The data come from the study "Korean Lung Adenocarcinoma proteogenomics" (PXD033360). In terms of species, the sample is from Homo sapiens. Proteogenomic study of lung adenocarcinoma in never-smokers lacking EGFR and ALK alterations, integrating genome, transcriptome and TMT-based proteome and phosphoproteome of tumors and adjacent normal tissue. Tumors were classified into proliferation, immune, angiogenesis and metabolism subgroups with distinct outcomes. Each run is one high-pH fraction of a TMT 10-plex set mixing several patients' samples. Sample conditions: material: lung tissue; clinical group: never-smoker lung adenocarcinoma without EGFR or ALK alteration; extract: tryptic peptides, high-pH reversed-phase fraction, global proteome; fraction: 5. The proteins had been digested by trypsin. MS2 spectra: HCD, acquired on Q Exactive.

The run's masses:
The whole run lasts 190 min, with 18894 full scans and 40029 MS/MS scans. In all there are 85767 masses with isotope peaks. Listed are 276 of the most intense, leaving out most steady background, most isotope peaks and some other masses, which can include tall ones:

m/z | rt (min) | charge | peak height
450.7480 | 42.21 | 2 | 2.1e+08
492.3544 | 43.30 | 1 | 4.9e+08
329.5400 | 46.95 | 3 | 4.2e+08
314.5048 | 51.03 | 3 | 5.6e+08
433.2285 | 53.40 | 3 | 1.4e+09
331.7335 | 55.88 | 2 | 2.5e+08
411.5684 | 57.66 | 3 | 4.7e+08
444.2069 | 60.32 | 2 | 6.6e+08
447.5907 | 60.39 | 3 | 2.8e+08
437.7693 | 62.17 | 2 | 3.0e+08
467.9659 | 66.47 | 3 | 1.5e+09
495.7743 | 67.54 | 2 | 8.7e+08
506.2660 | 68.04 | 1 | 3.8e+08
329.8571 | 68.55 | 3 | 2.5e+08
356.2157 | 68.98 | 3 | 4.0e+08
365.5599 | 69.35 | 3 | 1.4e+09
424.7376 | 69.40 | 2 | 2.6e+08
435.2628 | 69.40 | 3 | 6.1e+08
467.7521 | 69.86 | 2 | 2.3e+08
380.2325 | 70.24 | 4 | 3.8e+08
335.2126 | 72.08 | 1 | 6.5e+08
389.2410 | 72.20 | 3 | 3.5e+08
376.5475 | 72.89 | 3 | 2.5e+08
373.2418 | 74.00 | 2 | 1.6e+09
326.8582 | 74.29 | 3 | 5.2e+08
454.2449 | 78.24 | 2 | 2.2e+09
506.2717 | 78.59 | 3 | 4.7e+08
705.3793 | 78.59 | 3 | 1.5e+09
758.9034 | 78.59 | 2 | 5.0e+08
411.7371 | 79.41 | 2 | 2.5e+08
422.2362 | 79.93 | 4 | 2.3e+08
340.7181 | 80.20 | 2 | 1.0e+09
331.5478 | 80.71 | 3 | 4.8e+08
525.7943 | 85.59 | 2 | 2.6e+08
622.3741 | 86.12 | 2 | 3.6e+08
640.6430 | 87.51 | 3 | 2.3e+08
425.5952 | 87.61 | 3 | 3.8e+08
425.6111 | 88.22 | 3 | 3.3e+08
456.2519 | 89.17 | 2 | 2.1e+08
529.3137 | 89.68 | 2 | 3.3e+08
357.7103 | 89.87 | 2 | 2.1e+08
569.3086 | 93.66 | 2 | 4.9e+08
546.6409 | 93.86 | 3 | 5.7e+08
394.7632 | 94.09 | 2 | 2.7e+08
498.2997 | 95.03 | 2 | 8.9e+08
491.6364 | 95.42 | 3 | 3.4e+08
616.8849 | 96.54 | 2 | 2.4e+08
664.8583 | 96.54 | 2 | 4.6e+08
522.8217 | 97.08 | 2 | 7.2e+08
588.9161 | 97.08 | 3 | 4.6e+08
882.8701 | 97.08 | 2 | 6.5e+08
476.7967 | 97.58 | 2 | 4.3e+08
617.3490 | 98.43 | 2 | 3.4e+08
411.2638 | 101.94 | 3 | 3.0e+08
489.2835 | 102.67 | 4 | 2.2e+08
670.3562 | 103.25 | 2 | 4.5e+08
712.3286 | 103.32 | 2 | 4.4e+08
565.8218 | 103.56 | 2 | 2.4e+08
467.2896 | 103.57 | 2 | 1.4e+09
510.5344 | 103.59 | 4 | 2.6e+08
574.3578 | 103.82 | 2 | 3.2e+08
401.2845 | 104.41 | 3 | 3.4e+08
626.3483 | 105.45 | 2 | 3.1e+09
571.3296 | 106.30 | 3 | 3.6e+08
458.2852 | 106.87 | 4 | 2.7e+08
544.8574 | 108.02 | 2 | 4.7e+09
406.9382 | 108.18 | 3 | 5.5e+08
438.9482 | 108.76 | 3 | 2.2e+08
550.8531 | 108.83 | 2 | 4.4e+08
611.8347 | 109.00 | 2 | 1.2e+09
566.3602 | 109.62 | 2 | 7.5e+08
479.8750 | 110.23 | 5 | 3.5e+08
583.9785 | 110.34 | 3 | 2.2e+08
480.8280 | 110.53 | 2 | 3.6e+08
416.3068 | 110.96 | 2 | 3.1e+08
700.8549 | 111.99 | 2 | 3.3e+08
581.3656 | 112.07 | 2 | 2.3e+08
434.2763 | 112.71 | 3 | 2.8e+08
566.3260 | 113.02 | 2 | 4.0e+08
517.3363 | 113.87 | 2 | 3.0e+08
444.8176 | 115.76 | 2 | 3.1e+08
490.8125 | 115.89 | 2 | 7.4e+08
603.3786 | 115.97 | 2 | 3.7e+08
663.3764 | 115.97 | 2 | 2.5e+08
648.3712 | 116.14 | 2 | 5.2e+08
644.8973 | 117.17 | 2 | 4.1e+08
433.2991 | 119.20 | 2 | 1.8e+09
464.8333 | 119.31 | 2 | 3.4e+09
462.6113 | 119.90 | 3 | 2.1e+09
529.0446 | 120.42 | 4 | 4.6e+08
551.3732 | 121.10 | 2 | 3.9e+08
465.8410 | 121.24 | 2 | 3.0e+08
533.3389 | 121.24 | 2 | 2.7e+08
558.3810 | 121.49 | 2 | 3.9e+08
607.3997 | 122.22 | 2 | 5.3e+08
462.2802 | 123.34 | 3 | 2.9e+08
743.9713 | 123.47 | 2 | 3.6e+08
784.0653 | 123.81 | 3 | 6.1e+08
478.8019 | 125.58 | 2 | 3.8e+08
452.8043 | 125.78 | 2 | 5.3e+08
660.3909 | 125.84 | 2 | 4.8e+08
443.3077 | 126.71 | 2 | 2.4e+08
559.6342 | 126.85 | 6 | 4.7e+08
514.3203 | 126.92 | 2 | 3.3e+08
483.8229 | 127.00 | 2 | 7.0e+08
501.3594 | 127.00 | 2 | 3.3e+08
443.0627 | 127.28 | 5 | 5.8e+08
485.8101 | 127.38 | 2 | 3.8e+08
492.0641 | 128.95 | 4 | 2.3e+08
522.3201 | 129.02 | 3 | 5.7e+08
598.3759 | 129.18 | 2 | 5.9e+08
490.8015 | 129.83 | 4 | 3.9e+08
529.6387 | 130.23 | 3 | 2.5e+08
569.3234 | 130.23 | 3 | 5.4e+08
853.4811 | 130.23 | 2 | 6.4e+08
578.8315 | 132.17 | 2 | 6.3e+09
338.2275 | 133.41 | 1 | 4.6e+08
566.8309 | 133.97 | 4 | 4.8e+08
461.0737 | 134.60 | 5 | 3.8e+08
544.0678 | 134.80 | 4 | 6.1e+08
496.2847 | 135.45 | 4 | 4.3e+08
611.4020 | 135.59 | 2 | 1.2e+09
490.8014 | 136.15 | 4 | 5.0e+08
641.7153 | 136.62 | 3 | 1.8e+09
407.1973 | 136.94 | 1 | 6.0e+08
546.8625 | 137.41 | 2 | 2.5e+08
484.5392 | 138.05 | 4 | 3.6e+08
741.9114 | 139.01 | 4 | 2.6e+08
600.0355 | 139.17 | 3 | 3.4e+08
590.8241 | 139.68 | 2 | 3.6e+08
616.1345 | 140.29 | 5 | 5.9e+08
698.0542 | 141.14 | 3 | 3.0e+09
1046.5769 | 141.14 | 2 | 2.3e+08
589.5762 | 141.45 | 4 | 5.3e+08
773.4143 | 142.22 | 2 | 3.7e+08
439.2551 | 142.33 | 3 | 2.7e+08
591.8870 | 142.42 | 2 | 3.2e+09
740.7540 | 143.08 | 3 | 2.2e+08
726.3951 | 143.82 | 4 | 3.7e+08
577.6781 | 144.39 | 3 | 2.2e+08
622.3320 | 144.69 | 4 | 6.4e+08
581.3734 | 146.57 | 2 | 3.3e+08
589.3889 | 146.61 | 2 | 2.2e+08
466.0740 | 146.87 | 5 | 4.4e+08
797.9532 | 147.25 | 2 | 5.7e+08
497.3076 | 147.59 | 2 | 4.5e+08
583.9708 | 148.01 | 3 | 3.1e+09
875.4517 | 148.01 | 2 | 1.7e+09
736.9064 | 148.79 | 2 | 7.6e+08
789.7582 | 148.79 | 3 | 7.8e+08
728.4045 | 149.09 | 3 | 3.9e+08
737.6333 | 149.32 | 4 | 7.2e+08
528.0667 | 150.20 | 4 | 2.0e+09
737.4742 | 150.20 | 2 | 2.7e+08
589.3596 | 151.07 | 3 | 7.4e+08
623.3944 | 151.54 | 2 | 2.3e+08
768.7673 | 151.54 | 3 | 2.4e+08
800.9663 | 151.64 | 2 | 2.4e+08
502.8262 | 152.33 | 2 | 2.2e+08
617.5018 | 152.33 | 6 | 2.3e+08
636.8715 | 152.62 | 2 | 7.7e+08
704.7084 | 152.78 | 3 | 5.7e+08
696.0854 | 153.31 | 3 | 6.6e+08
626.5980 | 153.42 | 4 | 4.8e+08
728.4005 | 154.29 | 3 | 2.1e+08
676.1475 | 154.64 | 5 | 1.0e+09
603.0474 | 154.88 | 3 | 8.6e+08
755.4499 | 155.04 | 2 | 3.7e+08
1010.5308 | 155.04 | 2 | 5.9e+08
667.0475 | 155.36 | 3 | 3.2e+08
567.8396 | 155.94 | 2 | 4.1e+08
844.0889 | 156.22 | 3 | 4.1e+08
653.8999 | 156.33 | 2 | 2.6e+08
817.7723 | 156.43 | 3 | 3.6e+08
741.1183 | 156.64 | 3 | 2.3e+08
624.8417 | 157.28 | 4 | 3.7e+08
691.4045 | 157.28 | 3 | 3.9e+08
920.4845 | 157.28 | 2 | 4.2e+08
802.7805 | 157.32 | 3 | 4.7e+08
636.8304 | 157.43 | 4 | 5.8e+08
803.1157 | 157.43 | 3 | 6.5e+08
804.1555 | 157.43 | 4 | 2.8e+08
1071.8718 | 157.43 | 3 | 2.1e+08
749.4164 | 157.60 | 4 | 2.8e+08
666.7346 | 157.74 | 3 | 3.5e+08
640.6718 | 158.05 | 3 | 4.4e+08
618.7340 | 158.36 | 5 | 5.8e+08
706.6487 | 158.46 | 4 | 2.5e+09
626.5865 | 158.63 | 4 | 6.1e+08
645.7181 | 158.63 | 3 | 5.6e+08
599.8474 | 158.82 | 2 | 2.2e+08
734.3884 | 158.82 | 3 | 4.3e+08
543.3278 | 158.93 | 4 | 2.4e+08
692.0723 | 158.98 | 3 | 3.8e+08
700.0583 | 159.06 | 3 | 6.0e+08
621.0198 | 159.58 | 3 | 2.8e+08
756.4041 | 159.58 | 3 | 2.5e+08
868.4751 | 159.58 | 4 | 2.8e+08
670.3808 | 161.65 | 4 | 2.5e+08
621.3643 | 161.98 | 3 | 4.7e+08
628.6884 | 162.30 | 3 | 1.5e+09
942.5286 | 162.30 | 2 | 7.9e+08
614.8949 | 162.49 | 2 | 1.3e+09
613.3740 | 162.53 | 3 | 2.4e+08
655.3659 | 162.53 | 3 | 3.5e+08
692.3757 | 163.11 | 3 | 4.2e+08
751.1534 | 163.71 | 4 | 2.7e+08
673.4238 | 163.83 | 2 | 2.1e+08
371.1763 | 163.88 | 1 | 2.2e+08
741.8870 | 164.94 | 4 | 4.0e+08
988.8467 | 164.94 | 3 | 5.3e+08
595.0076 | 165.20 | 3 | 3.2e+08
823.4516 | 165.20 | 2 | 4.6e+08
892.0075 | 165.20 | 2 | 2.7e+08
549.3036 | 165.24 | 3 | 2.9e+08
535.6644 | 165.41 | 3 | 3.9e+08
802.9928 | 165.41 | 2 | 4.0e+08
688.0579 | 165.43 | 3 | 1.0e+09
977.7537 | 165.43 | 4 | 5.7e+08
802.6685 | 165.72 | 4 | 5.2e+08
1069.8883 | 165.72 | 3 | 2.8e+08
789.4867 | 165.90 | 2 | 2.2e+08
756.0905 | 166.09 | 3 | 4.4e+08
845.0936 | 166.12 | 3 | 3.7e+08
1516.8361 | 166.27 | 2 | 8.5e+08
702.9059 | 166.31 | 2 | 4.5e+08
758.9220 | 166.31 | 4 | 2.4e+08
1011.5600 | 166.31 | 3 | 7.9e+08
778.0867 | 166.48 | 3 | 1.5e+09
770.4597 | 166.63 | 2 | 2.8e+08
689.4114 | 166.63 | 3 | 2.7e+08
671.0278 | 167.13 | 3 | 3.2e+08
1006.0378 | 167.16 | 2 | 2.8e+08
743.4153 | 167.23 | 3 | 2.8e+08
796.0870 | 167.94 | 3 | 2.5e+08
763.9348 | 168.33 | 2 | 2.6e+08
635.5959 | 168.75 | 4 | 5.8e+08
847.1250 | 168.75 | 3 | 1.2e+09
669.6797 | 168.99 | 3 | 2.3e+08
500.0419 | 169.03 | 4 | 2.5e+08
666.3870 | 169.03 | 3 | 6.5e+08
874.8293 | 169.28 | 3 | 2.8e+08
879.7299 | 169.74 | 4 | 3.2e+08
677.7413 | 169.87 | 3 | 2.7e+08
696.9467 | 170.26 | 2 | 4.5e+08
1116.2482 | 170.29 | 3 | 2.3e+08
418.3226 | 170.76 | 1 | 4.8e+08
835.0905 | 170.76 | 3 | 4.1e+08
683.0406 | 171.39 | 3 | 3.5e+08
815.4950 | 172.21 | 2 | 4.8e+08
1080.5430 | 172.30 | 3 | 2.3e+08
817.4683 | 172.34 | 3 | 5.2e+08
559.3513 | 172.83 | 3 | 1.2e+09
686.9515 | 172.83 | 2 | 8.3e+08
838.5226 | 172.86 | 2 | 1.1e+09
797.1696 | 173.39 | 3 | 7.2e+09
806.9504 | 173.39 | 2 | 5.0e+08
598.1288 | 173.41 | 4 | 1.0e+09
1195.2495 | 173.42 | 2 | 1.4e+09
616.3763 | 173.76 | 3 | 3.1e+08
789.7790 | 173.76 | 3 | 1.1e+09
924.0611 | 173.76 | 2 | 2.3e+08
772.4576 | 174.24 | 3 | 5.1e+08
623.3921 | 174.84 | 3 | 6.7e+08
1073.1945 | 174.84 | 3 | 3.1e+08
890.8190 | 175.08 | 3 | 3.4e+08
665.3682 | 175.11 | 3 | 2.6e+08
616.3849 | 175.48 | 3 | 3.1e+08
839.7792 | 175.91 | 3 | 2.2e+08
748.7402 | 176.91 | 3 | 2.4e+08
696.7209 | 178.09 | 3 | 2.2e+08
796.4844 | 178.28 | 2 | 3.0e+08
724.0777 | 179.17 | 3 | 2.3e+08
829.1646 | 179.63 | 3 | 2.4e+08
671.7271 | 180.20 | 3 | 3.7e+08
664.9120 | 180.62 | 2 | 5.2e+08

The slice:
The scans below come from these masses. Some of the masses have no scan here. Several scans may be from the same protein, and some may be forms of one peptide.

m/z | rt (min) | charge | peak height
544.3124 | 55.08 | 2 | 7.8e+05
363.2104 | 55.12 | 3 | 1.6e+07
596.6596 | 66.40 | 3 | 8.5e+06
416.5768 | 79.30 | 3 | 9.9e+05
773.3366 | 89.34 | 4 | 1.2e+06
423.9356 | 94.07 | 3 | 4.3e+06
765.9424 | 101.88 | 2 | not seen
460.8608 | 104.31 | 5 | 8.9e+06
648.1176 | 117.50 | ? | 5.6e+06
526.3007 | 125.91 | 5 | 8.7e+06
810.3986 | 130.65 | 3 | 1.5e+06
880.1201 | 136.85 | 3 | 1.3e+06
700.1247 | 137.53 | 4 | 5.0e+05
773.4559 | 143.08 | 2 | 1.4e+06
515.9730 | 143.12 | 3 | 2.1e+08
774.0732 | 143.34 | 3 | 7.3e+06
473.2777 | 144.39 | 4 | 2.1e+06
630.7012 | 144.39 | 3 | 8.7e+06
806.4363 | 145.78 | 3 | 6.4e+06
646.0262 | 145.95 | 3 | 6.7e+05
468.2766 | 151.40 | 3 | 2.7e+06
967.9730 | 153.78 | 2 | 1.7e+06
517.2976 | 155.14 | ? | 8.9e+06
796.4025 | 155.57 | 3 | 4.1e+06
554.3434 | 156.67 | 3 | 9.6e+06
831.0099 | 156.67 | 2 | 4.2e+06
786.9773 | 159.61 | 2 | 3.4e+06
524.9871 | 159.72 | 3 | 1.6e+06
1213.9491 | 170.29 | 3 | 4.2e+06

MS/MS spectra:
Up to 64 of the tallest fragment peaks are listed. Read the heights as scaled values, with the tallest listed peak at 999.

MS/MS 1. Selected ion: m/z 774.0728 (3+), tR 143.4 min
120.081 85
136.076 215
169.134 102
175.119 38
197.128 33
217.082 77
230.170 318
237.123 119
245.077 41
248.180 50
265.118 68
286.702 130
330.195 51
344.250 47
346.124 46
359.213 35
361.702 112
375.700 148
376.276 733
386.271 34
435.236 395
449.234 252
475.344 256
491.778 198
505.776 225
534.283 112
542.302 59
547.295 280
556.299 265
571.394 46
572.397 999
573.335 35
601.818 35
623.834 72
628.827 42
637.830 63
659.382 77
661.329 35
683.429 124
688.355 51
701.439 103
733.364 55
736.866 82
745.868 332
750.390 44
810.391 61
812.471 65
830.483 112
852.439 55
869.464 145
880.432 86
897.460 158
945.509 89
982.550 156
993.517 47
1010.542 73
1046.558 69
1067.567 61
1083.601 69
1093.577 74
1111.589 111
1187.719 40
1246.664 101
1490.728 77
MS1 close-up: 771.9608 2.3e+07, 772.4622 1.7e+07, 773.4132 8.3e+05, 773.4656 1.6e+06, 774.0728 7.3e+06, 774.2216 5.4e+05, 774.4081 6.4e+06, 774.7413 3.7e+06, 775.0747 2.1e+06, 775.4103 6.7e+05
Call: (+229.16)-RGFC(+57.02)FITYTDEEPVK(+229.16) (0.99)
From: Heterogeneous nuclear ribonucleoprotein D-like (HNRNPDL, O14979)
What each peak is: {"572.397": "y3", "376.276": "y1", "745.868": "b10²⁺", "230.170": "tag ion", "547.295": "b7-H2O²⁺", "556.299": "b7²⁺", "475.344": "y2", "449.234": "b5²⁺", "505.776": "b6²⁺", "136.076": "immonium Y", "897.460": "b5", "982.550": "a6", "375.700": "b4²⁺", "869.464": "a5", "286.702": "y3²⁺", "683.429": "y4-H2O", "237.123": "internal-TY-CO", "830.483": "y5", "1111.589": "b7", "701.439": "y4", "169.134": "internal-PV-CO", "945.509": "y6", "880.432": "b5-NH3", "120.081": "immonium F", "736.866": "b10-H2O²⁺", "217.082": "internal-TD", "1490.728": "b10", "1093.577": "b7-H2O", "1010.542": "b6", "1083.601": "a7", "1046.558": "y7", "265.118": "internal-TY", "812.471": "y5-H2O", "637.830": "b8²⁺", "810.391": "b11²⁺", "733.364": "b4-NH3", "688.355": "b9²⁺", "993.517": "b6-NH3", "346.124": "internal-TDE", "750.390": "b4", "628.827": "b8-H2O²⁺", "245.077": "internal-DE", "573.335": "b3-NH3", "386.271": "b1", "197.128": "internal-PV"}

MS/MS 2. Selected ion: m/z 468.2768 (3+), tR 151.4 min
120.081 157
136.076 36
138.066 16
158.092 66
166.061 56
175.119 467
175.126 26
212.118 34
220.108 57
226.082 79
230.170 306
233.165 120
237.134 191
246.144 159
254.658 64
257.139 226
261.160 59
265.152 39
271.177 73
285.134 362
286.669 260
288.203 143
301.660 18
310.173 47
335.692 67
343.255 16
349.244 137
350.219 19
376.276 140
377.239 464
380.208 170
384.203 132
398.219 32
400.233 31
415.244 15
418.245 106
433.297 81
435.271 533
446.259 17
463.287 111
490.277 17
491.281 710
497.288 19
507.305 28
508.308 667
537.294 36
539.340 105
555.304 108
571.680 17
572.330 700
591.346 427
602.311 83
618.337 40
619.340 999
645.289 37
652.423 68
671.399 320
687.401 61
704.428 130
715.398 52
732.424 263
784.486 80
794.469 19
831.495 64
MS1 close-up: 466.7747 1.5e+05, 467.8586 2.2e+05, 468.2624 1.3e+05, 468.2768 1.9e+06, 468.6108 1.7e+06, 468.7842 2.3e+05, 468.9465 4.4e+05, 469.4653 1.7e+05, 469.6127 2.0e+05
Call: (+229.16)-FNQLVHFLR (0.99)
From: ATP-dependent RNA helicase DDX55 (DDX55, Q8NHQ9)
What each peak is: {"619.340": "b3", "491.281": "b2", "572.330": "y4", "435.271": "y3", "175.119": "y1", "377.239": "b1", "591.346": "a3", "285.134": "internal-HF", "671.399": "y5", "230.170": "tag ion", "732.424": "b4", "286.669": "y4²⁺", "257.139": "internal-HF-CO", "237.134": "internal-VH", "120.081": "immonium F", "288.203": "y2", "349.244": "a1", "384.203": "internal-VHF", "704.428": "a4", "233.165": "internal-FL-CO", "463.287": "a2", "555.304": "y4-NH3", "418.245": "y3-NH3", "602.311": "b3-NH3", "784.486": "y6", "271.177": "y2-NH3", "158.092": "y1-NH3", "831.495": "b5", "261.160": "internal-FL", "715.398": "b4-NH3", "398.219": "internal-HFL", "497.288": "internal-LVHF", "350.219": "internal-LVH"}

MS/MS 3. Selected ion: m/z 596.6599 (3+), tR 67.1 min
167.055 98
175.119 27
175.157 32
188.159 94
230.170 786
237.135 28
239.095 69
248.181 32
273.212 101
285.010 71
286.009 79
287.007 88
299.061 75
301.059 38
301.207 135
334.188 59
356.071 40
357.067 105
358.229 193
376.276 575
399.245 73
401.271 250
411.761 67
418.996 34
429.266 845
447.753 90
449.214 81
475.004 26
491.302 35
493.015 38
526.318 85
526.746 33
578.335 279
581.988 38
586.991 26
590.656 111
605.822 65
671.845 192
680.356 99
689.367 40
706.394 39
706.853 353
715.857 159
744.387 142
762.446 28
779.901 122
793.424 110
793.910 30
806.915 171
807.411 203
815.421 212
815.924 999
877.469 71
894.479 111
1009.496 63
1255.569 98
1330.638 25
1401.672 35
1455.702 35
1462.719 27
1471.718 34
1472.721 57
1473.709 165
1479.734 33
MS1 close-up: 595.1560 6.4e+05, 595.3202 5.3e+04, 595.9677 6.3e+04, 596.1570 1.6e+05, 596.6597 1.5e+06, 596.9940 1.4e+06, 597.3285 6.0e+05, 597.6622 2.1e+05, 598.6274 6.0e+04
Call: (+229.16)-AGAPPRDTSQSDK(+229.16) (0.99)
From: Calpastatin (CAST, P20810)
What each peak is: {"429.266": "b3", "230.170": "tag ion", "376.276": "y1", "706.853": "b12²⁺", "578.335": "y3", "401.271": "a3", "358.229": "b2", "671.845": "y10-NH3²⁺", "744.387": "y12²⁺", "301.207": "b1", "590.656": "parent-H2O³⁺", "894.479": "y6", "793.424": "y5", "273.212": "a1", "680.356": "y10²⁺", "447.753": "b7²⁺", "526.318": "b4", "877.469": "b7-NH3", "605.822": "b10²⁺", "1009.496": "y7", "689.367": "y4-NH3", "706.394": "y4", "491.302": "y2", "762.446": "b6-NH3"}

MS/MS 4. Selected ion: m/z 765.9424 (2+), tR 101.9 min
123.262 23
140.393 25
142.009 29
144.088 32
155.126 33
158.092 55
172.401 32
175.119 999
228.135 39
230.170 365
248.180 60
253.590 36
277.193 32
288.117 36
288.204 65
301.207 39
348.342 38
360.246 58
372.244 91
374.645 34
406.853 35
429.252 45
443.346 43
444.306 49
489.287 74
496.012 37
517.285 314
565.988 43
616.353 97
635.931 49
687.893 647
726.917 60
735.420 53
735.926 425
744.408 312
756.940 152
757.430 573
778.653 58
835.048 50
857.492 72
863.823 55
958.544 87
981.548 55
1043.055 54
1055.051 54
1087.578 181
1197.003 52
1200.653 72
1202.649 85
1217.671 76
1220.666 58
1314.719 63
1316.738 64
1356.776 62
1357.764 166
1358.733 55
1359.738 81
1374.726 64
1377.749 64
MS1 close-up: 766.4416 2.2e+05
Call: (+229.16)-GTEVQLTELRR (0.99)
From: Keratin, type I cytoskeletal 20 (KRT20, P35900) (or a close relative)
What each peak is: {"175.119": "y1", "757.430": "parent-NH3²⁺", "230.170": "tag ion", "517.285": "b3", "744.408": "b5", "1087.578": "b8", "756.940": "parent-H2O²⁺", "616.353": "b4", "958.544": "b7", "489.287": "a3", "1200.653": "b9", "857.492": "b6", "1356.776": "b10", "360.246": "a2", "158.092": "y1-NH3", "444.306": "y3", "228.135": "internal-VQ"}

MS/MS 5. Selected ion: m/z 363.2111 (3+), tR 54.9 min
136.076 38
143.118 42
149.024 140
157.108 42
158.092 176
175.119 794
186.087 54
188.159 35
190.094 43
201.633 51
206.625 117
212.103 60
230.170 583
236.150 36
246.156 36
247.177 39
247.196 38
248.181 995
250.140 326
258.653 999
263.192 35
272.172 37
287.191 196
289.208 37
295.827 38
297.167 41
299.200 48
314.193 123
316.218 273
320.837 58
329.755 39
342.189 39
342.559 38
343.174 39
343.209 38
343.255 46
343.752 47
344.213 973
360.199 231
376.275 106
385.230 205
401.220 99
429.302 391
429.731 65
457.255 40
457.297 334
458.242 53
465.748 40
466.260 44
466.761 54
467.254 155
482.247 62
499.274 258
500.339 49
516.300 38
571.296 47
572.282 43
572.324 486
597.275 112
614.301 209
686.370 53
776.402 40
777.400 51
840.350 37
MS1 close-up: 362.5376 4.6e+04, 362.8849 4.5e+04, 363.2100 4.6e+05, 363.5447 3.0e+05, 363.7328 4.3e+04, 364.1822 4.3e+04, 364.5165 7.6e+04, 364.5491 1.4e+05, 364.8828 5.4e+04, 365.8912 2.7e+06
Call: (+229.16)-GGLDNARR (0.99)
From: Glutamine synthetase (GLUL, P15104)
What each peak is: {"258.653": "y4²⁺", "344.213": "b2", "175.119": "y1", "230.170": "tag ion", "572.324": "b4", "429.302": "a3", "457.297": "b3", "250.140": "y4-NH3²⁺", "316.218": "a2", "499.274": "y4-NH3", "614.301": "y5-NH3", "385.230": "y3-NH3", "287.191": "b1", "158.092": "y1-NH3", "314.193": "y2-NH3", "401.220": "y7²⁺", "186.087": "internal-NA", "686.370": "b5", "201.633": "y3²⁺", "157.108": "y1-H2O", "457.255": "b7²⁺", "342.189": "internal-NAR", "516.300": "y4"}

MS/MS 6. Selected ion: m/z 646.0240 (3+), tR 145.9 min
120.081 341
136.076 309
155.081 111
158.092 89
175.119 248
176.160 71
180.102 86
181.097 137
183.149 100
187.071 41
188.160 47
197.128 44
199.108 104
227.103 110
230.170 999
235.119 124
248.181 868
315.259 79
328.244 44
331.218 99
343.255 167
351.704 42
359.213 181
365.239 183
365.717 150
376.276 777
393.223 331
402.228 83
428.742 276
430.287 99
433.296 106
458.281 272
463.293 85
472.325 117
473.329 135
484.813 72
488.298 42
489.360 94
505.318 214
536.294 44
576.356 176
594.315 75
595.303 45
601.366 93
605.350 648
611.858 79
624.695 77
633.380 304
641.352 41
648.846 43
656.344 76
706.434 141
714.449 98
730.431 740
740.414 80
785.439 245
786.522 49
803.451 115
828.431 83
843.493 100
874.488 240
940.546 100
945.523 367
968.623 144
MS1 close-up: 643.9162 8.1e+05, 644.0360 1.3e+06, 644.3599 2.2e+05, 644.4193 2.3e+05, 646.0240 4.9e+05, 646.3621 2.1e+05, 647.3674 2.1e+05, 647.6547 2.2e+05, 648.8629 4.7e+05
Call: unknown

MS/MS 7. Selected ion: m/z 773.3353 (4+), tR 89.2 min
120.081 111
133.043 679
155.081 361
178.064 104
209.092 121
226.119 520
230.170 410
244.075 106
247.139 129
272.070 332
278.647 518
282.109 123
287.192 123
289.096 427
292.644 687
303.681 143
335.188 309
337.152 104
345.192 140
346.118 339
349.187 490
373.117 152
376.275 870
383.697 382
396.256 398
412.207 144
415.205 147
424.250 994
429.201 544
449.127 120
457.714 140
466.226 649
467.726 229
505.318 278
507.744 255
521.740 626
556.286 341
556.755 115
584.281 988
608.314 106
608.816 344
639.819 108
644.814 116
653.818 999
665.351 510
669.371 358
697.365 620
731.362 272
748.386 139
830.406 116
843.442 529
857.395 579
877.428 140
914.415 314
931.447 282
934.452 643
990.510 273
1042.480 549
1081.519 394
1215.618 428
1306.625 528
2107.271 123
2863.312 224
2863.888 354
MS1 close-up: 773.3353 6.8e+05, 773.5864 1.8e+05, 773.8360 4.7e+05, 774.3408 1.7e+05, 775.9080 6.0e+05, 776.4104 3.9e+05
Call: (+229.16)-GHC(+57.02)LC(+57.02)GQC(+57.02)QC(+57.02)TEPGAFGEM(+15.99)C(+57.02)EK(+229.16) (0.90)
From: Integrin beta-5 (ITGB5, P18084)
What each peak is: {"424.250": "b2", "584.281": "b3", "376.275": "y1", "292.644": "b3²⁺", "133.043": "immonium C(cam)", "934.452": "y6-CH4SO", "521.740": "b7²⁺", "697.365": "b4", "857.395": "b5", "1042.480": "b7", "429.201": "b5²⁺", "1306.625": "y10-CH4SO", "226.119": "internal-PGA", "665.351": "y3", "349.187": "b4²⁺", "289.096": "internal-QC(+57.02)", "230.170": "tag ion", "396.256": "a2", "1081.519": "y7-CH4SO", "155.081": "internal-PG", "669.371": "a4", "556.286": "a3", "346.118": "internal-C(+57.02)GQ", "914.415": "b6", "505.318": "y2", "877.428": "y5-CH4SO", "457.714": "b6²⁺", "748.386": "y4-CH4SO", "287.192": "b1", "449.127": "internal-C(+57.02)QC(+57.02)", "120.081": "immonium F"}

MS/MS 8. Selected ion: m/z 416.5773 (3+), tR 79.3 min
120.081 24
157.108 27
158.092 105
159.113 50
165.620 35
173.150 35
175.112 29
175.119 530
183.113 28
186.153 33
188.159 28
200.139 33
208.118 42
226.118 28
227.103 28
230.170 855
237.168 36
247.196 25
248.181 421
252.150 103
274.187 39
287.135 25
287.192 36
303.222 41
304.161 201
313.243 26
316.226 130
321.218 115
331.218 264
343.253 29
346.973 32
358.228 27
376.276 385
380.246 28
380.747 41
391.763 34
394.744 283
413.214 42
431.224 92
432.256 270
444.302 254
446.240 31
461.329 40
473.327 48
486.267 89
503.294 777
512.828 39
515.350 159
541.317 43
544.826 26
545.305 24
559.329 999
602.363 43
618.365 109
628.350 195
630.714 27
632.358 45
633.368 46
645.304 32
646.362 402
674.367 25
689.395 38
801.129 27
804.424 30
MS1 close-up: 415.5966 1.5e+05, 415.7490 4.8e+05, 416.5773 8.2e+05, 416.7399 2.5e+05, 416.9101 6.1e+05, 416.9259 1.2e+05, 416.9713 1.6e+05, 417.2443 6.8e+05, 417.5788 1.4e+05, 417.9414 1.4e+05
Call: (+229.16)-TLDSEPK(+229.16) (0.90)
From: Glutamine synthetase (GLUL, P15104)
What each peak is: {"559.329": "b3", "230.170": "tag ion", "646.362": "b4", "376.276": "y1", "331.218": "b1", "444.302": "b2", "628.350": "b4-H2O", "618.365": "a4", "473.327": "y2", "541.317": "b3-H2O", "602.363": "y3", "303.222": "a1", "689.395": "y4", "237.168": "y2²⁺", "804.424": "y5"}

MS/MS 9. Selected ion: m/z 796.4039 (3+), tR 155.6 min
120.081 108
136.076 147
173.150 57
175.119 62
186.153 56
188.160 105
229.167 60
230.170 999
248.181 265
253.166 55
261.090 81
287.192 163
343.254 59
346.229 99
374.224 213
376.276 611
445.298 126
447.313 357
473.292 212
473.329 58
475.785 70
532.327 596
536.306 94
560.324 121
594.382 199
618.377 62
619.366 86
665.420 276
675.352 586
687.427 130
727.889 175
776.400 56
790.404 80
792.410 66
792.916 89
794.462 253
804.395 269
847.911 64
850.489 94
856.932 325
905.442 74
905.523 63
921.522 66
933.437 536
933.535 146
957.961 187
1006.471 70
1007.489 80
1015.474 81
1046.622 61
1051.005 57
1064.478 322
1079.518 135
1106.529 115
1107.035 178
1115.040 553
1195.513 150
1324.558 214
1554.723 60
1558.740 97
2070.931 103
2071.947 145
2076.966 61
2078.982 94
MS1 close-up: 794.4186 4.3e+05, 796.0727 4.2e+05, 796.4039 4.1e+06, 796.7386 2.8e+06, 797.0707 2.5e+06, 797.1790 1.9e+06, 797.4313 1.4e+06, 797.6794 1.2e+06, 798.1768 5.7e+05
Call: (+229.16)-GSVSDEEMMELREAFAK(+229.16) (0.99)
From: Plastin-2 (LCP1, P13796)
What each peak is: {"230.170": "tag ion", "376.276": "y1", "532.327": "y7²⁺", "675.352": "b5", "933.437": "b7", "447.313": "y2", "856.932": "y12²⁺", "1064.478": "b8", "665.420": "y4", "804.395": "b6", "794.462": "y5", "1324.558": "b10", "374.224": "b2", "473.292": "b3", "594.382": "y3", "957.961": "y14²⁺", "727.889": "y10²⁺", "287.192": "b1", "1195.513": "b9", "933.535": "y6-NH3", "445.298": "a3", "560.324": "b4", "120.081": "immonium F", "346.229": "a2", "792.916": "y11²⁺ iso1", "261.090": "internal-EM", "1007.489": "y15²⁺", "790.404": "parent-H2O³⁺", "905.442": "y13-H2O²⁺", "475.785": "y6²⁺", "1006.471": "b16²⁺", "792.410": "y11²⁺", "1046.622": "y7-NH3", "1051.005": "y16²⁺", "776.400": "a6"}

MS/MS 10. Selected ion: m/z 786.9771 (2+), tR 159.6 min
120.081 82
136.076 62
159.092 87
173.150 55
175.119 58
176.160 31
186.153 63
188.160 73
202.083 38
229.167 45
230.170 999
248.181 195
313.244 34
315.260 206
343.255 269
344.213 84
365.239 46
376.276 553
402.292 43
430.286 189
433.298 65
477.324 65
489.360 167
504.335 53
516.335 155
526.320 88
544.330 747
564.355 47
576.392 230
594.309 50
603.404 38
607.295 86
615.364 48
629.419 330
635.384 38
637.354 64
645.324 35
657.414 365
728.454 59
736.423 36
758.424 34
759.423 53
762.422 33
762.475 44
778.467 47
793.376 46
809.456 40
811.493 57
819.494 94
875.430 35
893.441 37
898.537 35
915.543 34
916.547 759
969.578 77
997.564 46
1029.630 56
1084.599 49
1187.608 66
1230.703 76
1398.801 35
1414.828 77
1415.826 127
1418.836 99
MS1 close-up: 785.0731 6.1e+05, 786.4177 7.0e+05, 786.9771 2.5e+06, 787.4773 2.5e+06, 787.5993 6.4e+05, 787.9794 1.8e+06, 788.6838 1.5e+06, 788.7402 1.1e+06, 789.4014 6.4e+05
Call: (+229.16)-LSNLPGWSLK(+229.16) (0.99)
From: Integrator complex subunit 9 (INTS9, Q9NV88)
What each peak is: {"230.170": "tag ion", "916.547": "y6", "544.330": "b3", "376.276": "y1", "657.414": "b4", "629.419": "a4", "343.255": "b1", "576.392": "y3", "315.260": "a1", "430.286": "b2", "489.360": "y2", "516.335": "a3", "819.494": "y5", "526.320": "b3-H2O", "159.092": "immonium W", "969.578": "a7", "1230.703": "y9", "811.493": "b6", "1029.630": "y7", "1084.599": "b8", "778.467": "parent-NH3²⁺", "997.564": "b7", "762.475": "y4", "402.292": "a2", "202.083": "internal-SN", "898.537": "y6-H2O"}

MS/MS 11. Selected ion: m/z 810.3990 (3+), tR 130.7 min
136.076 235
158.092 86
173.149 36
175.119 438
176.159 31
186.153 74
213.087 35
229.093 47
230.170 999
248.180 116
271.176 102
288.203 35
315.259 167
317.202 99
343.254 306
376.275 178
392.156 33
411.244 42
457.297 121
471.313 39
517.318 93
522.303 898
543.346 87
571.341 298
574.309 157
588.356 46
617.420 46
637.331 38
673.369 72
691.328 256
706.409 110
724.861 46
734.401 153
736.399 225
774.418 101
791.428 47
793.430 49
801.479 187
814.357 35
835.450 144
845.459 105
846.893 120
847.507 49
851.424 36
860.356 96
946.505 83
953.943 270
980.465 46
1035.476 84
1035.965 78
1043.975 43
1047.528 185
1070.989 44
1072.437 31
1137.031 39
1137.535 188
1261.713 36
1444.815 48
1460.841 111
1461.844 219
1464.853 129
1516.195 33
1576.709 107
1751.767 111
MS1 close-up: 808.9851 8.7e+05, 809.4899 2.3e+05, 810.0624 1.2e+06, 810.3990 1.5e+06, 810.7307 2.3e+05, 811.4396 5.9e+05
Call: (+229.16)-INNYTPDMNREDVDYAIR as its M+1 isotope (0.99)
From: Macrophage metalloelastase (MMP12, P39900)
What each peak is: {"230.170": "tag ion", "522.303": "y4", "175.119": "y1", "343.254": "b1", "571.341": "b3", "953.943": "b14²⁺", "691.328": "y11²⁺", "136.076": "immonium Y", "736.399": "y6", "1047.528": "b7", "315.259": "a1", "734.401": "b4", "835.450": "b5", "457.297": "b2", "846.893": "b12²⁺", "706.409": "a4", "1576.709": "y13-NH3", "271.176": "y2-NH3", "543.346": "a3", "158.092": "y1-NH3", "1035.476": "b15²⁺", "229.093": "internal-NN", "724.861": "b10²⁺", "980.465": "y8", "1070.989": "b16²⁺", "637.331": "y5", "851.424": "y7", "288.203": "y2", "213.087": "internal-PD", "392.156": "internal-NNY"}

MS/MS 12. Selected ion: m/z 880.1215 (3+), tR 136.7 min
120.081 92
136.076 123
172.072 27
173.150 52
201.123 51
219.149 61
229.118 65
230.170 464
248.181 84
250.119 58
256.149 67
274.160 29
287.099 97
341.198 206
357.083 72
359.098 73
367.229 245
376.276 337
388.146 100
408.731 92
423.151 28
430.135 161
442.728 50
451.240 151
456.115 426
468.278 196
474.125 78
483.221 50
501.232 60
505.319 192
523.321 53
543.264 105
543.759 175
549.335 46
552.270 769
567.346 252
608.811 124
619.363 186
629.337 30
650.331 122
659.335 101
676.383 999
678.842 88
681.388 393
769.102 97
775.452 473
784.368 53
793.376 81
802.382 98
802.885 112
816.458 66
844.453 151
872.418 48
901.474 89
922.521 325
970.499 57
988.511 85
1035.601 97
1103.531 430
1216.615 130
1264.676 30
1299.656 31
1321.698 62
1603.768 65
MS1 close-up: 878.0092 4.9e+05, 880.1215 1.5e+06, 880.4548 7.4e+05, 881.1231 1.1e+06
Call: (+229.16)-HTVNYGSDLTGGGDLFVGNEK(+229.16) (0.99)
From: Keratin, type I cytoskeletal 20 (KRT20, P35900) (or a close relative)
What each peak is: {"676.383": "y4", "552.270": "b8²⁺", "775.452": "y5", "230.170": "tag ion", "1103.531": "b8", "681.388": "b4", "376.276": "y1", "922.521": "y6", "567.346": "b3", "367.229": "b1", "341.198": "b4²⁺", "468.278": "b2", "505.319": "y2", "619.363": "y3", "543.759": "b8-NH3²⁺", "844.453": "b5", "451.240": "b6²⁺", "1216.615": "b9", "608.811": "b9²⁺", "136.076": "immonium Y", "650.331": "b10-H2O²⁺", "802.885": "b14²⁺ iso1", "543.264": "b8-H2O²⁺", "659.335": "b10²⁺", "802.382": "b14²⁺", "1035.601": "y7", "287.099": "internal-GGGD", "120.081": "immonium F", "901.474": "b6", "678.842": "b11-H2O²⁺", "988.511": "b7", "793.376": "b14-H2O²⁺", "816.458": "a5", "1603.768": "b14", "229.118": "internal-DL", "1321.698": "y11", "970.499": "b7-H2O", "201.123": "internal-TV", "442.728": "b6-NH3²⁺", "549.335": "b3-H2O", "1299.656": "b10-H2O", "1264.676": "y10", "423.151": "internal-YGSD", "172.072": "internal-GN"}

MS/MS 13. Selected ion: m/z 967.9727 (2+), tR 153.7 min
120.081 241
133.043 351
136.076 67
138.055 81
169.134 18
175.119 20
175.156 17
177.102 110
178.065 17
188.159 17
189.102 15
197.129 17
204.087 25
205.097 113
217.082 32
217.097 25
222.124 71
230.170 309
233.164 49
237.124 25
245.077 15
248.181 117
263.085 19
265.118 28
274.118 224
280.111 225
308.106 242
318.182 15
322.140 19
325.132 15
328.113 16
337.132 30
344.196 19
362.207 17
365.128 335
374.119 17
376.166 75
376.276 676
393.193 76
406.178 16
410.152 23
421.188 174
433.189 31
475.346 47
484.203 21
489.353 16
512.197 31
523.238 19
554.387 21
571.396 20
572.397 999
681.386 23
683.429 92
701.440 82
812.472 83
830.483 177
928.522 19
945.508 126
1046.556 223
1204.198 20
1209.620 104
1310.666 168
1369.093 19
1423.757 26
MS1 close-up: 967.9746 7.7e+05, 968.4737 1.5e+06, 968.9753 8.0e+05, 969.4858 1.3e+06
Against scan 1, this peptide measures about 385.27 Da lighter. Recurring here: that scan's y1, y2, y3, y4, y5, y6 and y7. Moved by the same mass: that scan's b4 to 365.128 (b3 here), b5 to 512.197 (b4 here).
Call: GFC(+57.02)FITYTDEEPVK(+229.16) (0.99)
From: Heterogeneous nuclear ribonucleoprotein D-like (HNRNPDL, O14979)
What each peak is: {"572.397": "y3", "376.276": "y1", "133.043": "immonium C(cam)", "365.128": "b3", "230.170": "tag ion", "308.106": "internal-FC(+57.02)", "120.081": "immonium F", "280.111": "internal-FC(+57.02)-CO", "1046.556": "y7", "830.483": "y5", "421.188": "internal-C(+57.02)FI", "1310.666": "y9", "945.508": "y6", "205.097": "b2", "177.102": "a2", "1209.620": "y8", "683.429": "y4-H2O", "812.472": "y5-H2O", "701.440": "y4", "136.076": "immonium Y", "475.346": "y2", "217.082": "internal-TD", "512.197": "b4", "337.132": "a3", "265.118": "internal-TY", "1423.757": "y10", "237.124": "internal-TY-CO", "484.203": "a4", "554.387": "y3-H2O", "344.196": "internal-FIT-H2O", "169.134": "internal-PV-CO", "362.207": "internal-FIT", "374.119": "internal-DEE", "197.129": "internal-PV", "245.077": "internal-DE"}

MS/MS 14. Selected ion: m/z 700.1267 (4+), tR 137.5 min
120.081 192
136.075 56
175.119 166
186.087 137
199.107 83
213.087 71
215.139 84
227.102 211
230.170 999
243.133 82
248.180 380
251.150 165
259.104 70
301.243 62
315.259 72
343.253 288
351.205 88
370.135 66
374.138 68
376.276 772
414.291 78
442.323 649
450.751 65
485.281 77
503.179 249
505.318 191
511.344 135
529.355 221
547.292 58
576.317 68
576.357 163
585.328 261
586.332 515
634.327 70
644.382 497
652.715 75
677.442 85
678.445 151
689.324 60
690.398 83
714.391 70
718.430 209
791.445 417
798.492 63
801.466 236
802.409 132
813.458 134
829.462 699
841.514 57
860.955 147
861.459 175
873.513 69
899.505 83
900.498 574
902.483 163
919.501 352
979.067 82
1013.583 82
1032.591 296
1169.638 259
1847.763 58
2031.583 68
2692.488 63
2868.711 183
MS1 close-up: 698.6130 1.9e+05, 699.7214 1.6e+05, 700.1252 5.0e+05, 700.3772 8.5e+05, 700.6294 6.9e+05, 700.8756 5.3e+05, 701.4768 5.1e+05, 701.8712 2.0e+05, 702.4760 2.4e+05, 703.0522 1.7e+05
Call: (+229.16)-LVSDGQALPEM(+15.99)EIHLQTNAEK(+229.16) (0.99)
From: Heat shock protein 75 kDa, mitochondrial (TRAP1, Q12931)
What each peak is: {"230.170": "tag ion", "376.276": "y1", "829.462": "b6", "442.323": "b2", "900.498": "b7", "644.382": "b4", "791.445": "y5", "919.501": "y6", "1032.591": "y7", "343.253": "b1", "585.328": "y8²⁺", "1169.638": "y8", "503.179": "internal-PEM(+15.99)E", "801.466": "a6", "529.355": "b3", "227.102": "internal-PE", "505.318": "y2", "251.150": "internal-IH", "902.483": "y6-NH3", "576.357": "y3", "186.087": "internal-GQ", "511.344": "b3-H2O", "215.139": "internal-EI-CO", "690.398": "y4", "199.107": "internal-PE-CO", "1013.583": "b8", "243.133": "internal-EI", "315.259": "a1", "374.138": "internal-PEM(+15.99)", "576.317": "y8-H2O²⁺"}

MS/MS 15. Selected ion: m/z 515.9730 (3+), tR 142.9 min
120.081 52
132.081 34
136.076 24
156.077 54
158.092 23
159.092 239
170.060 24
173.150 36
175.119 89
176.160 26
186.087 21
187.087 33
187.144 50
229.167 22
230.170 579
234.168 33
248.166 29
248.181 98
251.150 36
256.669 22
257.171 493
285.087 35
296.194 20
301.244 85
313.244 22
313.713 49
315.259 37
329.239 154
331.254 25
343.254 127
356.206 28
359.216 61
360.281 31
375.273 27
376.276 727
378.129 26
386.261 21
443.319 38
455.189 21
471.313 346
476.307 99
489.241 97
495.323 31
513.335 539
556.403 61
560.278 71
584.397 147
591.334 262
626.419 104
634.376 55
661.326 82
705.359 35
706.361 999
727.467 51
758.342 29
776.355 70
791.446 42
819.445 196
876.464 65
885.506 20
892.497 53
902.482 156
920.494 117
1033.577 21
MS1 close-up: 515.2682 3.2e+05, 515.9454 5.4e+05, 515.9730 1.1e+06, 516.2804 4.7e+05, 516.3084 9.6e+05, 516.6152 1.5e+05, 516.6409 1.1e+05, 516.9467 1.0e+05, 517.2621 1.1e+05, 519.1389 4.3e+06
Call: (+229.16)-VFDDLTLHK(+229.16) (0.99)
From: Keratin, type I cytoskeletal 20 (KRT20, P35900) (or a close relative)
What each peak is: {"706.361": "b4", "376.276": "y1", "230.170": "tag ion", "513.335": "y2", "257.171": "y2²⁺", "591.334": "b3", "819.445": "b5", "902.482": "b6-H2O", "329.239": "b1", "920.494": "b6", "626.419": "y3", "476.307": "b2", "301.244": "a1", "892.497": "a6", "120.081": "immonium F", "727.467": "y4", "313.713": "y3²⁺", "791.446": "a5", "251.150": "internal-LH", "495.323": "y2-H2O", "378.129": "internal-FDD", "1033.577": "b7"}

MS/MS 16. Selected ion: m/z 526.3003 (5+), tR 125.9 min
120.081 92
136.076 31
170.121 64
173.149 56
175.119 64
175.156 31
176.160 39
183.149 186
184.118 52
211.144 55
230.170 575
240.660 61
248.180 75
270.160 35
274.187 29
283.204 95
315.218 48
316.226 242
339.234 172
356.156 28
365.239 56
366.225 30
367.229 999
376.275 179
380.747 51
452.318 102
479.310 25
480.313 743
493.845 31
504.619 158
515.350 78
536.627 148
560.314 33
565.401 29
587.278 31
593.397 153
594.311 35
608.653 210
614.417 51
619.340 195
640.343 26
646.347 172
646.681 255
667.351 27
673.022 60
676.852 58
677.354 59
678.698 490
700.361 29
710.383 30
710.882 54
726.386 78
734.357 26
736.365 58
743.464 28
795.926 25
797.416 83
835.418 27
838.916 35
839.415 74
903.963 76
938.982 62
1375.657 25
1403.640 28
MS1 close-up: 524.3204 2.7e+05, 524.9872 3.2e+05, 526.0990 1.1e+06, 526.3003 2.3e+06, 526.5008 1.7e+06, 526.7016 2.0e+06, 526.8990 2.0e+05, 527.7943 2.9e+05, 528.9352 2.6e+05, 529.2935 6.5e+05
Call: (+229.16)-HLLPLTDRVDSFNEEVRK(+229.16) as its M+1 isotope (0.99)
From: Integrin beta-5 (ITGB5, P18084)
What each peak is: {"367.229": "b1", "480.313": "b2", "230.170": "tag ion", "678.698": "y15³⁺", "646.681": "y14³⁺ iso1", "316.226": "y3²⁺", "608.653": "y13³⁺", "619.340": "y8²⁺", "183.149": "internal-LP-CO", "376.275": "y1", "339.234": "a1", "646.347": "y14³⁺", "593.397": "b3", "536.627": "y11³⁺", "452.318": "a2", "120.081": "immonium F", "726.386": "y10²⁺", "515.350": "y2-NH3", "903.963": "y13-NH3²⁺", "240.660": "b2²⁺", "677.354": "y9²⁺ iso1", "676.852": "y9²⁺", "211.144": "internal-LP", "184.118": "b1²⁺", "380.747": "y4²⁺", "614.417": "y3-NH3", "565.401": "a3", "743.464": "y4-NH3", "795.926": "y11-NH3²⁺"}

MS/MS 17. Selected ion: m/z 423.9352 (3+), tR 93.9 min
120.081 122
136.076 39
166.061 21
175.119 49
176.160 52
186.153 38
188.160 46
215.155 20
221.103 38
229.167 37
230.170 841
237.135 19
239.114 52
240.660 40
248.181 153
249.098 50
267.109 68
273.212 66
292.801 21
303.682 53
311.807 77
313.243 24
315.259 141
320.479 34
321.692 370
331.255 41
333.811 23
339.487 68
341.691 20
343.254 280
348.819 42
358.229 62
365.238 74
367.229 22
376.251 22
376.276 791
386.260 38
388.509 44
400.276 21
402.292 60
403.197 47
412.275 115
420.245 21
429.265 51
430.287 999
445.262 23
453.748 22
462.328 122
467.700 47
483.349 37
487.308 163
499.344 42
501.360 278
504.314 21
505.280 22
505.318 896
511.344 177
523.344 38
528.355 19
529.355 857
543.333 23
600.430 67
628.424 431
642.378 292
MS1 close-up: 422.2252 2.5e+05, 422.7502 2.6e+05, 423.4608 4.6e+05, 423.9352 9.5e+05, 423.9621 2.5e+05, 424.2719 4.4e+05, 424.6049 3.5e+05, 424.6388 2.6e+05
Call: (+229.16)-LSVVHEK(+229.16) (0.99)
From: Calpastatin (CAST, P20810)
What each peak is: {"430.287": "b2", "505.318": "y2", "529.355": "b3", "230.170": "tag ion", "376.276": "y1", "628.424": "b4", "321.692": "y3²⁺", "642.378": "y3", "343.254": "b1", "501.360": "a3", "511.344": "b3-H2O", "487.308": "y2-H2O", "315.259": "a1", "412.275": "b2-H2O", "267.109": "internal-HE", "600.430": "a4", "402.292": "a2", "239.114": "internal-HE-CO", "249.098": "internal-HE-H2O", "237.135": "internal-VH"}

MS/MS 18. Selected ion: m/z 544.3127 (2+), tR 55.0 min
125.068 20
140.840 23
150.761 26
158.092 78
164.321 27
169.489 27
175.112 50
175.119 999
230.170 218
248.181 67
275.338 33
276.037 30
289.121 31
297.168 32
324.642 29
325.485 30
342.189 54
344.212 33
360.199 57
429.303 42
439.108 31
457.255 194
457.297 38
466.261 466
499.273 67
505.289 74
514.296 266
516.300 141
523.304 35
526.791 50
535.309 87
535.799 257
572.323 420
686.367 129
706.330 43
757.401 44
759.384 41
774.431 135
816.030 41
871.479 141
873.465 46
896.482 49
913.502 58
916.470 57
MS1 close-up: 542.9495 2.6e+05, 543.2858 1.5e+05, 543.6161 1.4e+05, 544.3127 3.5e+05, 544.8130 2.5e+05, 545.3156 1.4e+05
Same neutral mass as scan 5, at another charge and at about the same time. Shared peaks include scan 5's b2, b3, b4, b5, b7²⁺, y1 and y4.
Call: (+229.16)-GGLDNARR (0.95)
From: Glutamine synthetase (GLUL, P15104)
What each peak is: {"175.119": "y1", "572.323": "b4", "535.799": "parent-NH3²⁺", "230.170": "tag ion", "457.255": "b7²⁺", "516.300": "y4", "686.367": "b5", "535.309": "parent-H2O²⁺", "158.092": "y1-NH3", "499.273": "y4-NH3", "913.502": "b7", "342.189": "internal-NAR", "896.482": "b7-NH3", "757.401": "b6", "429.303": "a3", "457.297": "b3", "344.212": "b2"}

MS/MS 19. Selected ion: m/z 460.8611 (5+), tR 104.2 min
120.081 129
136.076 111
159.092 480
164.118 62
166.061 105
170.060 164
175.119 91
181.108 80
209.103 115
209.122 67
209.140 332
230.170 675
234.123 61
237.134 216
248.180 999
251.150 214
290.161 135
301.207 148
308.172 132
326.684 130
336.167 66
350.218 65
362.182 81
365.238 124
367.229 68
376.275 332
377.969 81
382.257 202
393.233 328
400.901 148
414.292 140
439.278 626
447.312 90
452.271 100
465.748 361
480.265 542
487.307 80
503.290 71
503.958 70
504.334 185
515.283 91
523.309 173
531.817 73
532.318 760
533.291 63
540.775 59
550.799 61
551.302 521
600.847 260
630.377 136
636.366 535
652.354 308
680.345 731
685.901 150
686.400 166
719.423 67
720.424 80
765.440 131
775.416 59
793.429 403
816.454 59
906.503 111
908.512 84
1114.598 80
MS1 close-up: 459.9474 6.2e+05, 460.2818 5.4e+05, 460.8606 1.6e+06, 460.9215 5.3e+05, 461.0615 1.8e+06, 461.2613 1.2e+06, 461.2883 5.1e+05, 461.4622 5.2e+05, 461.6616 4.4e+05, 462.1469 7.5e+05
Call: no reliable match

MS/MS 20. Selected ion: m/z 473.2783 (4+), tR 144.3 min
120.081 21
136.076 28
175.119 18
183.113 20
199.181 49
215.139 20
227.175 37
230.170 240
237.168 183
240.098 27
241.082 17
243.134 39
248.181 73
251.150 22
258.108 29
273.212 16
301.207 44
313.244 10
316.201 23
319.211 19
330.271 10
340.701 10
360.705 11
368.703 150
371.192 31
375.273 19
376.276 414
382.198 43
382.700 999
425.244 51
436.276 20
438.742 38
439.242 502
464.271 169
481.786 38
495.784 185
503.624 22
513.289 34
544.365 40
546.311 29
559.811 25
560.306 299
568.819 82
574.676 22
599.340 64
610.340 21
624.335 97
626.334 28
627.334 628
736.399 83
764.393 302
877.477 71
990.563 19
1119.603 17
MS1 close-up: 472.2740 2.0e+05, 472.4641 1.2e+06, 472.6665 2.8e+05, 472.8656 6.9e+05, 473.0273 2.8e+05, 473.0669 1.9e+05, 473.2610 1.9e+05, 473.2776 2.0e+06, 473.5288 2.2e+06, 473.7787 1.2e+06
Call: (+229.16)-AYYHLLEQVAPK(+229.16) (0.99)
From: Plastin-2 (LCP1, P13796)
What each peak is: {"382.700": "b4²⁺", "627.334": "b3", "439.242": "b5²⁺", "376.276": "y1", "764.393": "b4", "560.306": "b7²⁺", "230.170": "tag ion", "495.784": "b6²⁺", "237.168": "y2²⁺", "464.271": "b2", "624.335": "b8²⁺", "736.399": "a4", "877.477": "b5", "599.340": "a3", "199.181": "internal-LL-CO", "301.207": "b1", "544.365": "y3", "243.134": "internal-LE", "227.175": "internal-LL", "371.192": "internal-LEQ", "258.108": "internal-EQ", "136.076": "immonium Y", "240.098": "internal-EQ-H2O", "251.150": "internal-HL", "436.276": "a2", "215.139": "internal-LE-CO", "990.563": "b6", "1119.603": "b7", "273.212": "a1"}

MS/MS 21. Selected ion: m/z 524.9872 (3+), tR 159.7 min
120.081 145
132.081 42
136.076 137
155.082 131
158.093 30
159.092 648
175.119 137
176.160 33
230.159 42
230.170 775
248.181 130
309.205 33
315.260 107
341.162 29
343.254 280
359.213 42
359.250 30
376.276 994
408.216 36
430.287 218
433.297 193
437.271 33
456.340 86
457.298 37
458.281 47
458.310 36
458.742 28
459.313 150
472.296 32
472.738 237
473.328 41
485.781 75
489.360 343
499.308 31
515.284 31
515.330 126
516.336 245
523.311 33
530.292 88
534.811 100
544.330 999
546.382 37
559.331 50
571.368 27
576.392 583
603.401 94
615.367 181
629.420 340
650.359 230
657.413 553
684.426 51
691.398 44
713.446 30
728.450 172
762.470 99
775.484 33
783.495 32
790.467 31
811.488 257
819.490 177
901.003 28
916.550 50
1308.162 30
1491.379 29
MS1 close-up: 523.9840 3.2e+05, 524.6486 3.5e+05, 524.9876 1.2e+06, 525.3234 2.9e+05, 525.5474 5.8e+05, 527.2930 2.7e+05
The same neutral mass as scan 10, at another charge and at about the same time. Recurring here: that scan's b4, b6, y1, y2, y3, y4, y5 and y6.
Call: (+229.16)-LSNLPGWSLK(+229.16) (0.99)
From: Integrator complex subunit 9 (INTS9, Q9NV88)
What each peak is: {"544.330": "b3", "376.276": "y1", "230.170": "tag ion", "159.092": "immonium W", "576.392": "y3", "657.413": "b4", "489.360": "y2", "629.420": "a4", "343.254": "b1", "811.488": "b6", "516.336": "a3", "430.287": "b2", "819.490": "y5", "155.082": "internal-PG", "315.260": "a1", "762.470": "y4", "916.550": "y6", "783.495": "a6", "359.250": "y1-NH3", "341.162": "internal-PGW"}

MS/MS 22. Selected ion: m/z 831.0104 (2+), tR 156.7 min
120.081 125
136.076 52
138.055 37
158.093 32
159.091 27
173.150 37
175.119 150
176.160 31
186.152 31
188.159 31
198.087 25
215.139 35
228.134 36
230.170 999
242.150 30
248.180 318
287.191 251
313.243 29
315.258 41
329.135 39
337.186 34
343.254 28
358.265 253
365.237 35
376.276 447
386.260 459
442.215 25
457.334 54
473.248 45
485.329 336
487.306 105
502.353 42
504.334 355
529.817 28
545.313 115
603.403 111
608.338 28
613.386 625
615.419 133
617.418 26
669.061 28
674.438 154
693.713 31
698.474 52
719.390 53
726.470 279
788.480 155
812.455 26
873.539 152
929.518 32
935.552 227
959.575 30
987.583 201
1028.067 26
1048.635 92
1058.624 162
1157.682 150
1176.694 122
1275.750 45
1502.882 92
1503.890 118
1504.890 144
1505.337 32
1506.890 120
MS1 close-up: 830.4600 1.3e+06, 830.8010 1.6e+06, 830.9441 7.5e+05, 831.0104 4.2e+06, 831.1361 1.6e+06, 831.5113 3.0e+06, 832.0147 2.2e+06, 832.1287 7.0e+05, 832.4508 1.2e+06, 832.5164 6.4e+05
Call: (+229.16)-GVVQLFNAVQK(+229.16) (0.99)
From: RRP15-like protein (RRP15, Q9Y3B9)
What each peak is: {"230.170": "tag ion", "613.386": "b4", "386.260": "b2", "376.276": "y1", "504.334": "y2", "485.329": "b3", "726.470": "b5", "358.265": "a2", "287.191": "b1", "935.552": "y6", "987.583": "b7", "1058.624": "b8", "788.480": "y5", "674.438": "y4", "873.539": "b6", "1157.682": "b9", "120.081": "immonium F", "1176.694": "y8", "603.403": "y3", "487.306": "y2-NH3", "1048.635": "y7", "457.334": "a3", "698.474": "a5", "1275.750": "y9", "228.134": "internal-VQ", "242.150": "internal-QL"}

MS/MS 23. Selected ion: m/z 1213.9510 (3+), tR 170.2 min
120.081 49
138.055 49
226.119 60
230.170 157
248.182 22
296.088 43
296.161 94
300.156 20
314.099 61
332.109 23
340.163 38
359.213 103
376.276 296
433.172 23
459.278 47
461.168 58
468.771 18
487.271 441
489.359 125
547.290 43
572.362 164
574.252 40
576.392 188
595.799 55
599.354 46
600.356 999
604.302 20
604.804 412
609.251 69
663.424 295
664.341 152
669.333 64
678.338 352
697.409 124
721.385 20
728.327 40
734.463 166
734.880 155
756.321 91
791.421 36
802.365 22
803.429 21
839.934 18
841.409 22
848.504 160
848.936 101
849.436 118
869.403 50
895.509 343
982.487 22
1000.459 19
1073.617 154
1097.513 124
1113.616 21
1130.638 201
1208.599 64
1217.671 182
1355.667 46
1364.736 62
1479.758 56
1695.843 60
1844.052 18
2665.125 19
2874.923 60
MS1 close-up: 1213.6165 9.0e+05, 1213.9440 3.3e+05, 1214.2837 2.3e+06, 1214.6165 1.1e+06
Call: (+229.16)-EQLPPM(+15.99)SEDFLLDALSEDFSGPQNASSLK(+229.16) (0.90)
From: Calpastatin (CAST, P20810)
What each peak is: {"600.356": "b3", "487.271": "b2", "376.276": "y1", "663.424": "y4", "1130.638": "y9", "576.392": "y3", "1217.671": "y10", "734.463": "y5", "572.362": "a3", "848.504": "y6", "230.170": "tag ion", "1073.617": "y8", "489.359": "y2", "697.409": "b4", "359.213": "b1", "1208.599": "b9-CH4SO", "1364.736": "y11", "314.099": "internal-SED-H2O", "1695.843": "y14", "226.119": "internal-PQ", "461.168": "internal-PM(+15.99)SE", "1479.758": "y12", "120.081": "immonium F", "459.278": "a2", "1355.667": "b10-CH4SO", "340.163": "internal-PQN", "332.109": "internal-SED", "1113.616": "y9-NH3", "300.156": "internal-LDA"}

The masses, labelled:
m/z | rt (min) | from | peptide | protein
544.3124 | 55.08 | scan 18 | (+229.16)-GGLDNARR | GLUL
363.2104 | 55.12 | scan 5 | (+229.16)-GGLDNARR | GLUL
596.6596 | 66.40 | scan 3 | (+229.16)-AGAPPRDTSQSDK(+229.16) | CAST
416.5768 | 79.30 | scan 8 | (+229.16)-TLDSEPK(+229.16) | GLUL
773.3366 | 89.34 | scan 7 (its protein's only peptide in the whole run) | (+229.16)-GHC(+57.02)LC(+57.02)GQC(+57.02)QC(+57.02)TEPGAFGEM(+15.99)C(+57.02)EK(+229.16) | ITGB5 (rests on one peptide)
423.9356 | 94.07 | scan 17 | (+229.16)-LSVVHEK(+229.16) | CAST
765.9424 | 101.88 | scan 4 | (+229.16)-GTEVQLTELRR | KRT20 (or a close relative)
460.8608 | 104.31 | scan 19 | unassigned | -
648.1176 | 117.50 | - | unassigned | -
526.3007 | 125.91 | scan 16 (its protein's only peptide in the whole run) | (+229.16)-HLLPLTDRVDSFNEEVRK(+229.16) as its M+1 isotope | ITGB5 (rests on one peptide)
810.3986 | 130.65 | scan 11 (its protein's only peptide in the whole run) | (+229.16)-INNYTPDMNREDVDYAIR as its M+1 isotope | MMP12 (rests on one peptide)
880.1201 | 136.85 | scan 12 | (+229.16)-HTVNYGSDLTGGGDLFVGNEK(+229.16) | KRT20 (or a close relative)
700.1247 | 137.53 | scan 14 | (+229.16)-LVSDGQALPEM(+15.99)EIHLQTNAEK(+229.16) | TRAP1
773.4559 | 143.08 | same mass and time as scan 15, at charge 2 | (+229.16)-VFDDLTLHK(+229.16) | KRT20 (or a close relative)
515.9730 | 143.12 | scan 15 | (+229.16)-VFDDLTLHK(+229.16) | KRT20 (or a close relative)
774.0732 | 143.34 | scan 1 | (+229.16)-RGFC(+57.02)FITYTDEEPVK(+229.16) | HNRNPDL
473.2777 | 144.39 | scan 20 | (+229.16)-AYYHLLEQVAPK(+229.16) | LCP1
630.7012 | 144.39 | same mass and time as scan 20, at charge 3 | (+229.16)-AYYHLLEQVAPK(+229.16) | LCP1
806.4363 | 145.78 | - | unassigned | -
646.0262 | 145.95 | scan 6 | unassigned | -
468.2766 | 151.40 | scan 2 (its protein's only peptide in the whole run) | (+229.16)-FNQLVHFLR | DDX55 (rests on one peptide)
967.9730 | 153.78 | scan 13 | GFC(+57.02)FITYTDEEPVK(+229.16) | HNRNPDL
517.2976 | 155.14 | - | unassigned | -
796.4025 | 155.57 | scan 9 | (+229.16)-GSVSDEEMMELREAFAK(+229.16) | LCP1
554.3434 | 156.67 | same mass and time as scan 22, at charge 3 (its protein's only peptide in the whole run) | (+229.16)-GVVQLFNAVQK(+229.16) | RRP15 (rests on one peptide)
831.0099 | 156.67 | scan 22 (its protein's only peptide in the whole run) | (+229.16)-GVVQLFNAVQK(+229.16) | RRP15 (rests on one peptide)
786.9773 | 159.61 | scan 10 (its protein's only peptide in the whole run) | (+229.16)-LSNLPGWSLK(+229.16) | INTS9 (rests on one peptide)
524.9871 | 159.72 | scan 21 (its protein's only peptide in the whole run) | (+229.16)-LSNLPGWSLK(+229.16) | INTS9 (rests on one peptide)
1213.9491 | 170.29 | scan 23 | (+229.16)-EQLPPM(+15.99)SEDFLLDALSEDFSGPQNASSLK(+229.16) | CAST

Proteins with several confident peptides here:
- Scans 1 and 13: 2 peptides of Heterogeneous nuclear ribonucleoprotein D-like (HNRNPDL, O14979). These scans cover residues 274-288 of its 420 residues.
- Scans 3, 17 and 23: 3 peptides of Calpastatin (CAST, P20810). These scans cover residues 44-50, 501-529 and 553-565 of its 708 residues.
- Scans 4, 12 and 15: 3 peptides of Keratin, type I cytoskeletal 20 (KRT20, P35900). These scans cover residues 51-71, 179-187 and 281-291 of its 424 residues.
- Scans 5, 8 and 18: 2 peptides of Glutamine synthetase (GLUL, P15104). These scans cover residues 46-52 and 292-299 of its 373 residues.
- Scans 7 and 16: 2 peptides of Integrin beta-5 (ITGB5, P18084). These scans cover residues 219-236 and 606-627 of its 799 residues.
- Scans 9 and 20: 2 peptides of Plastin-2 (LCP1, P13796). These scans cover residues 4-20 and 298-309 of its 627 residues.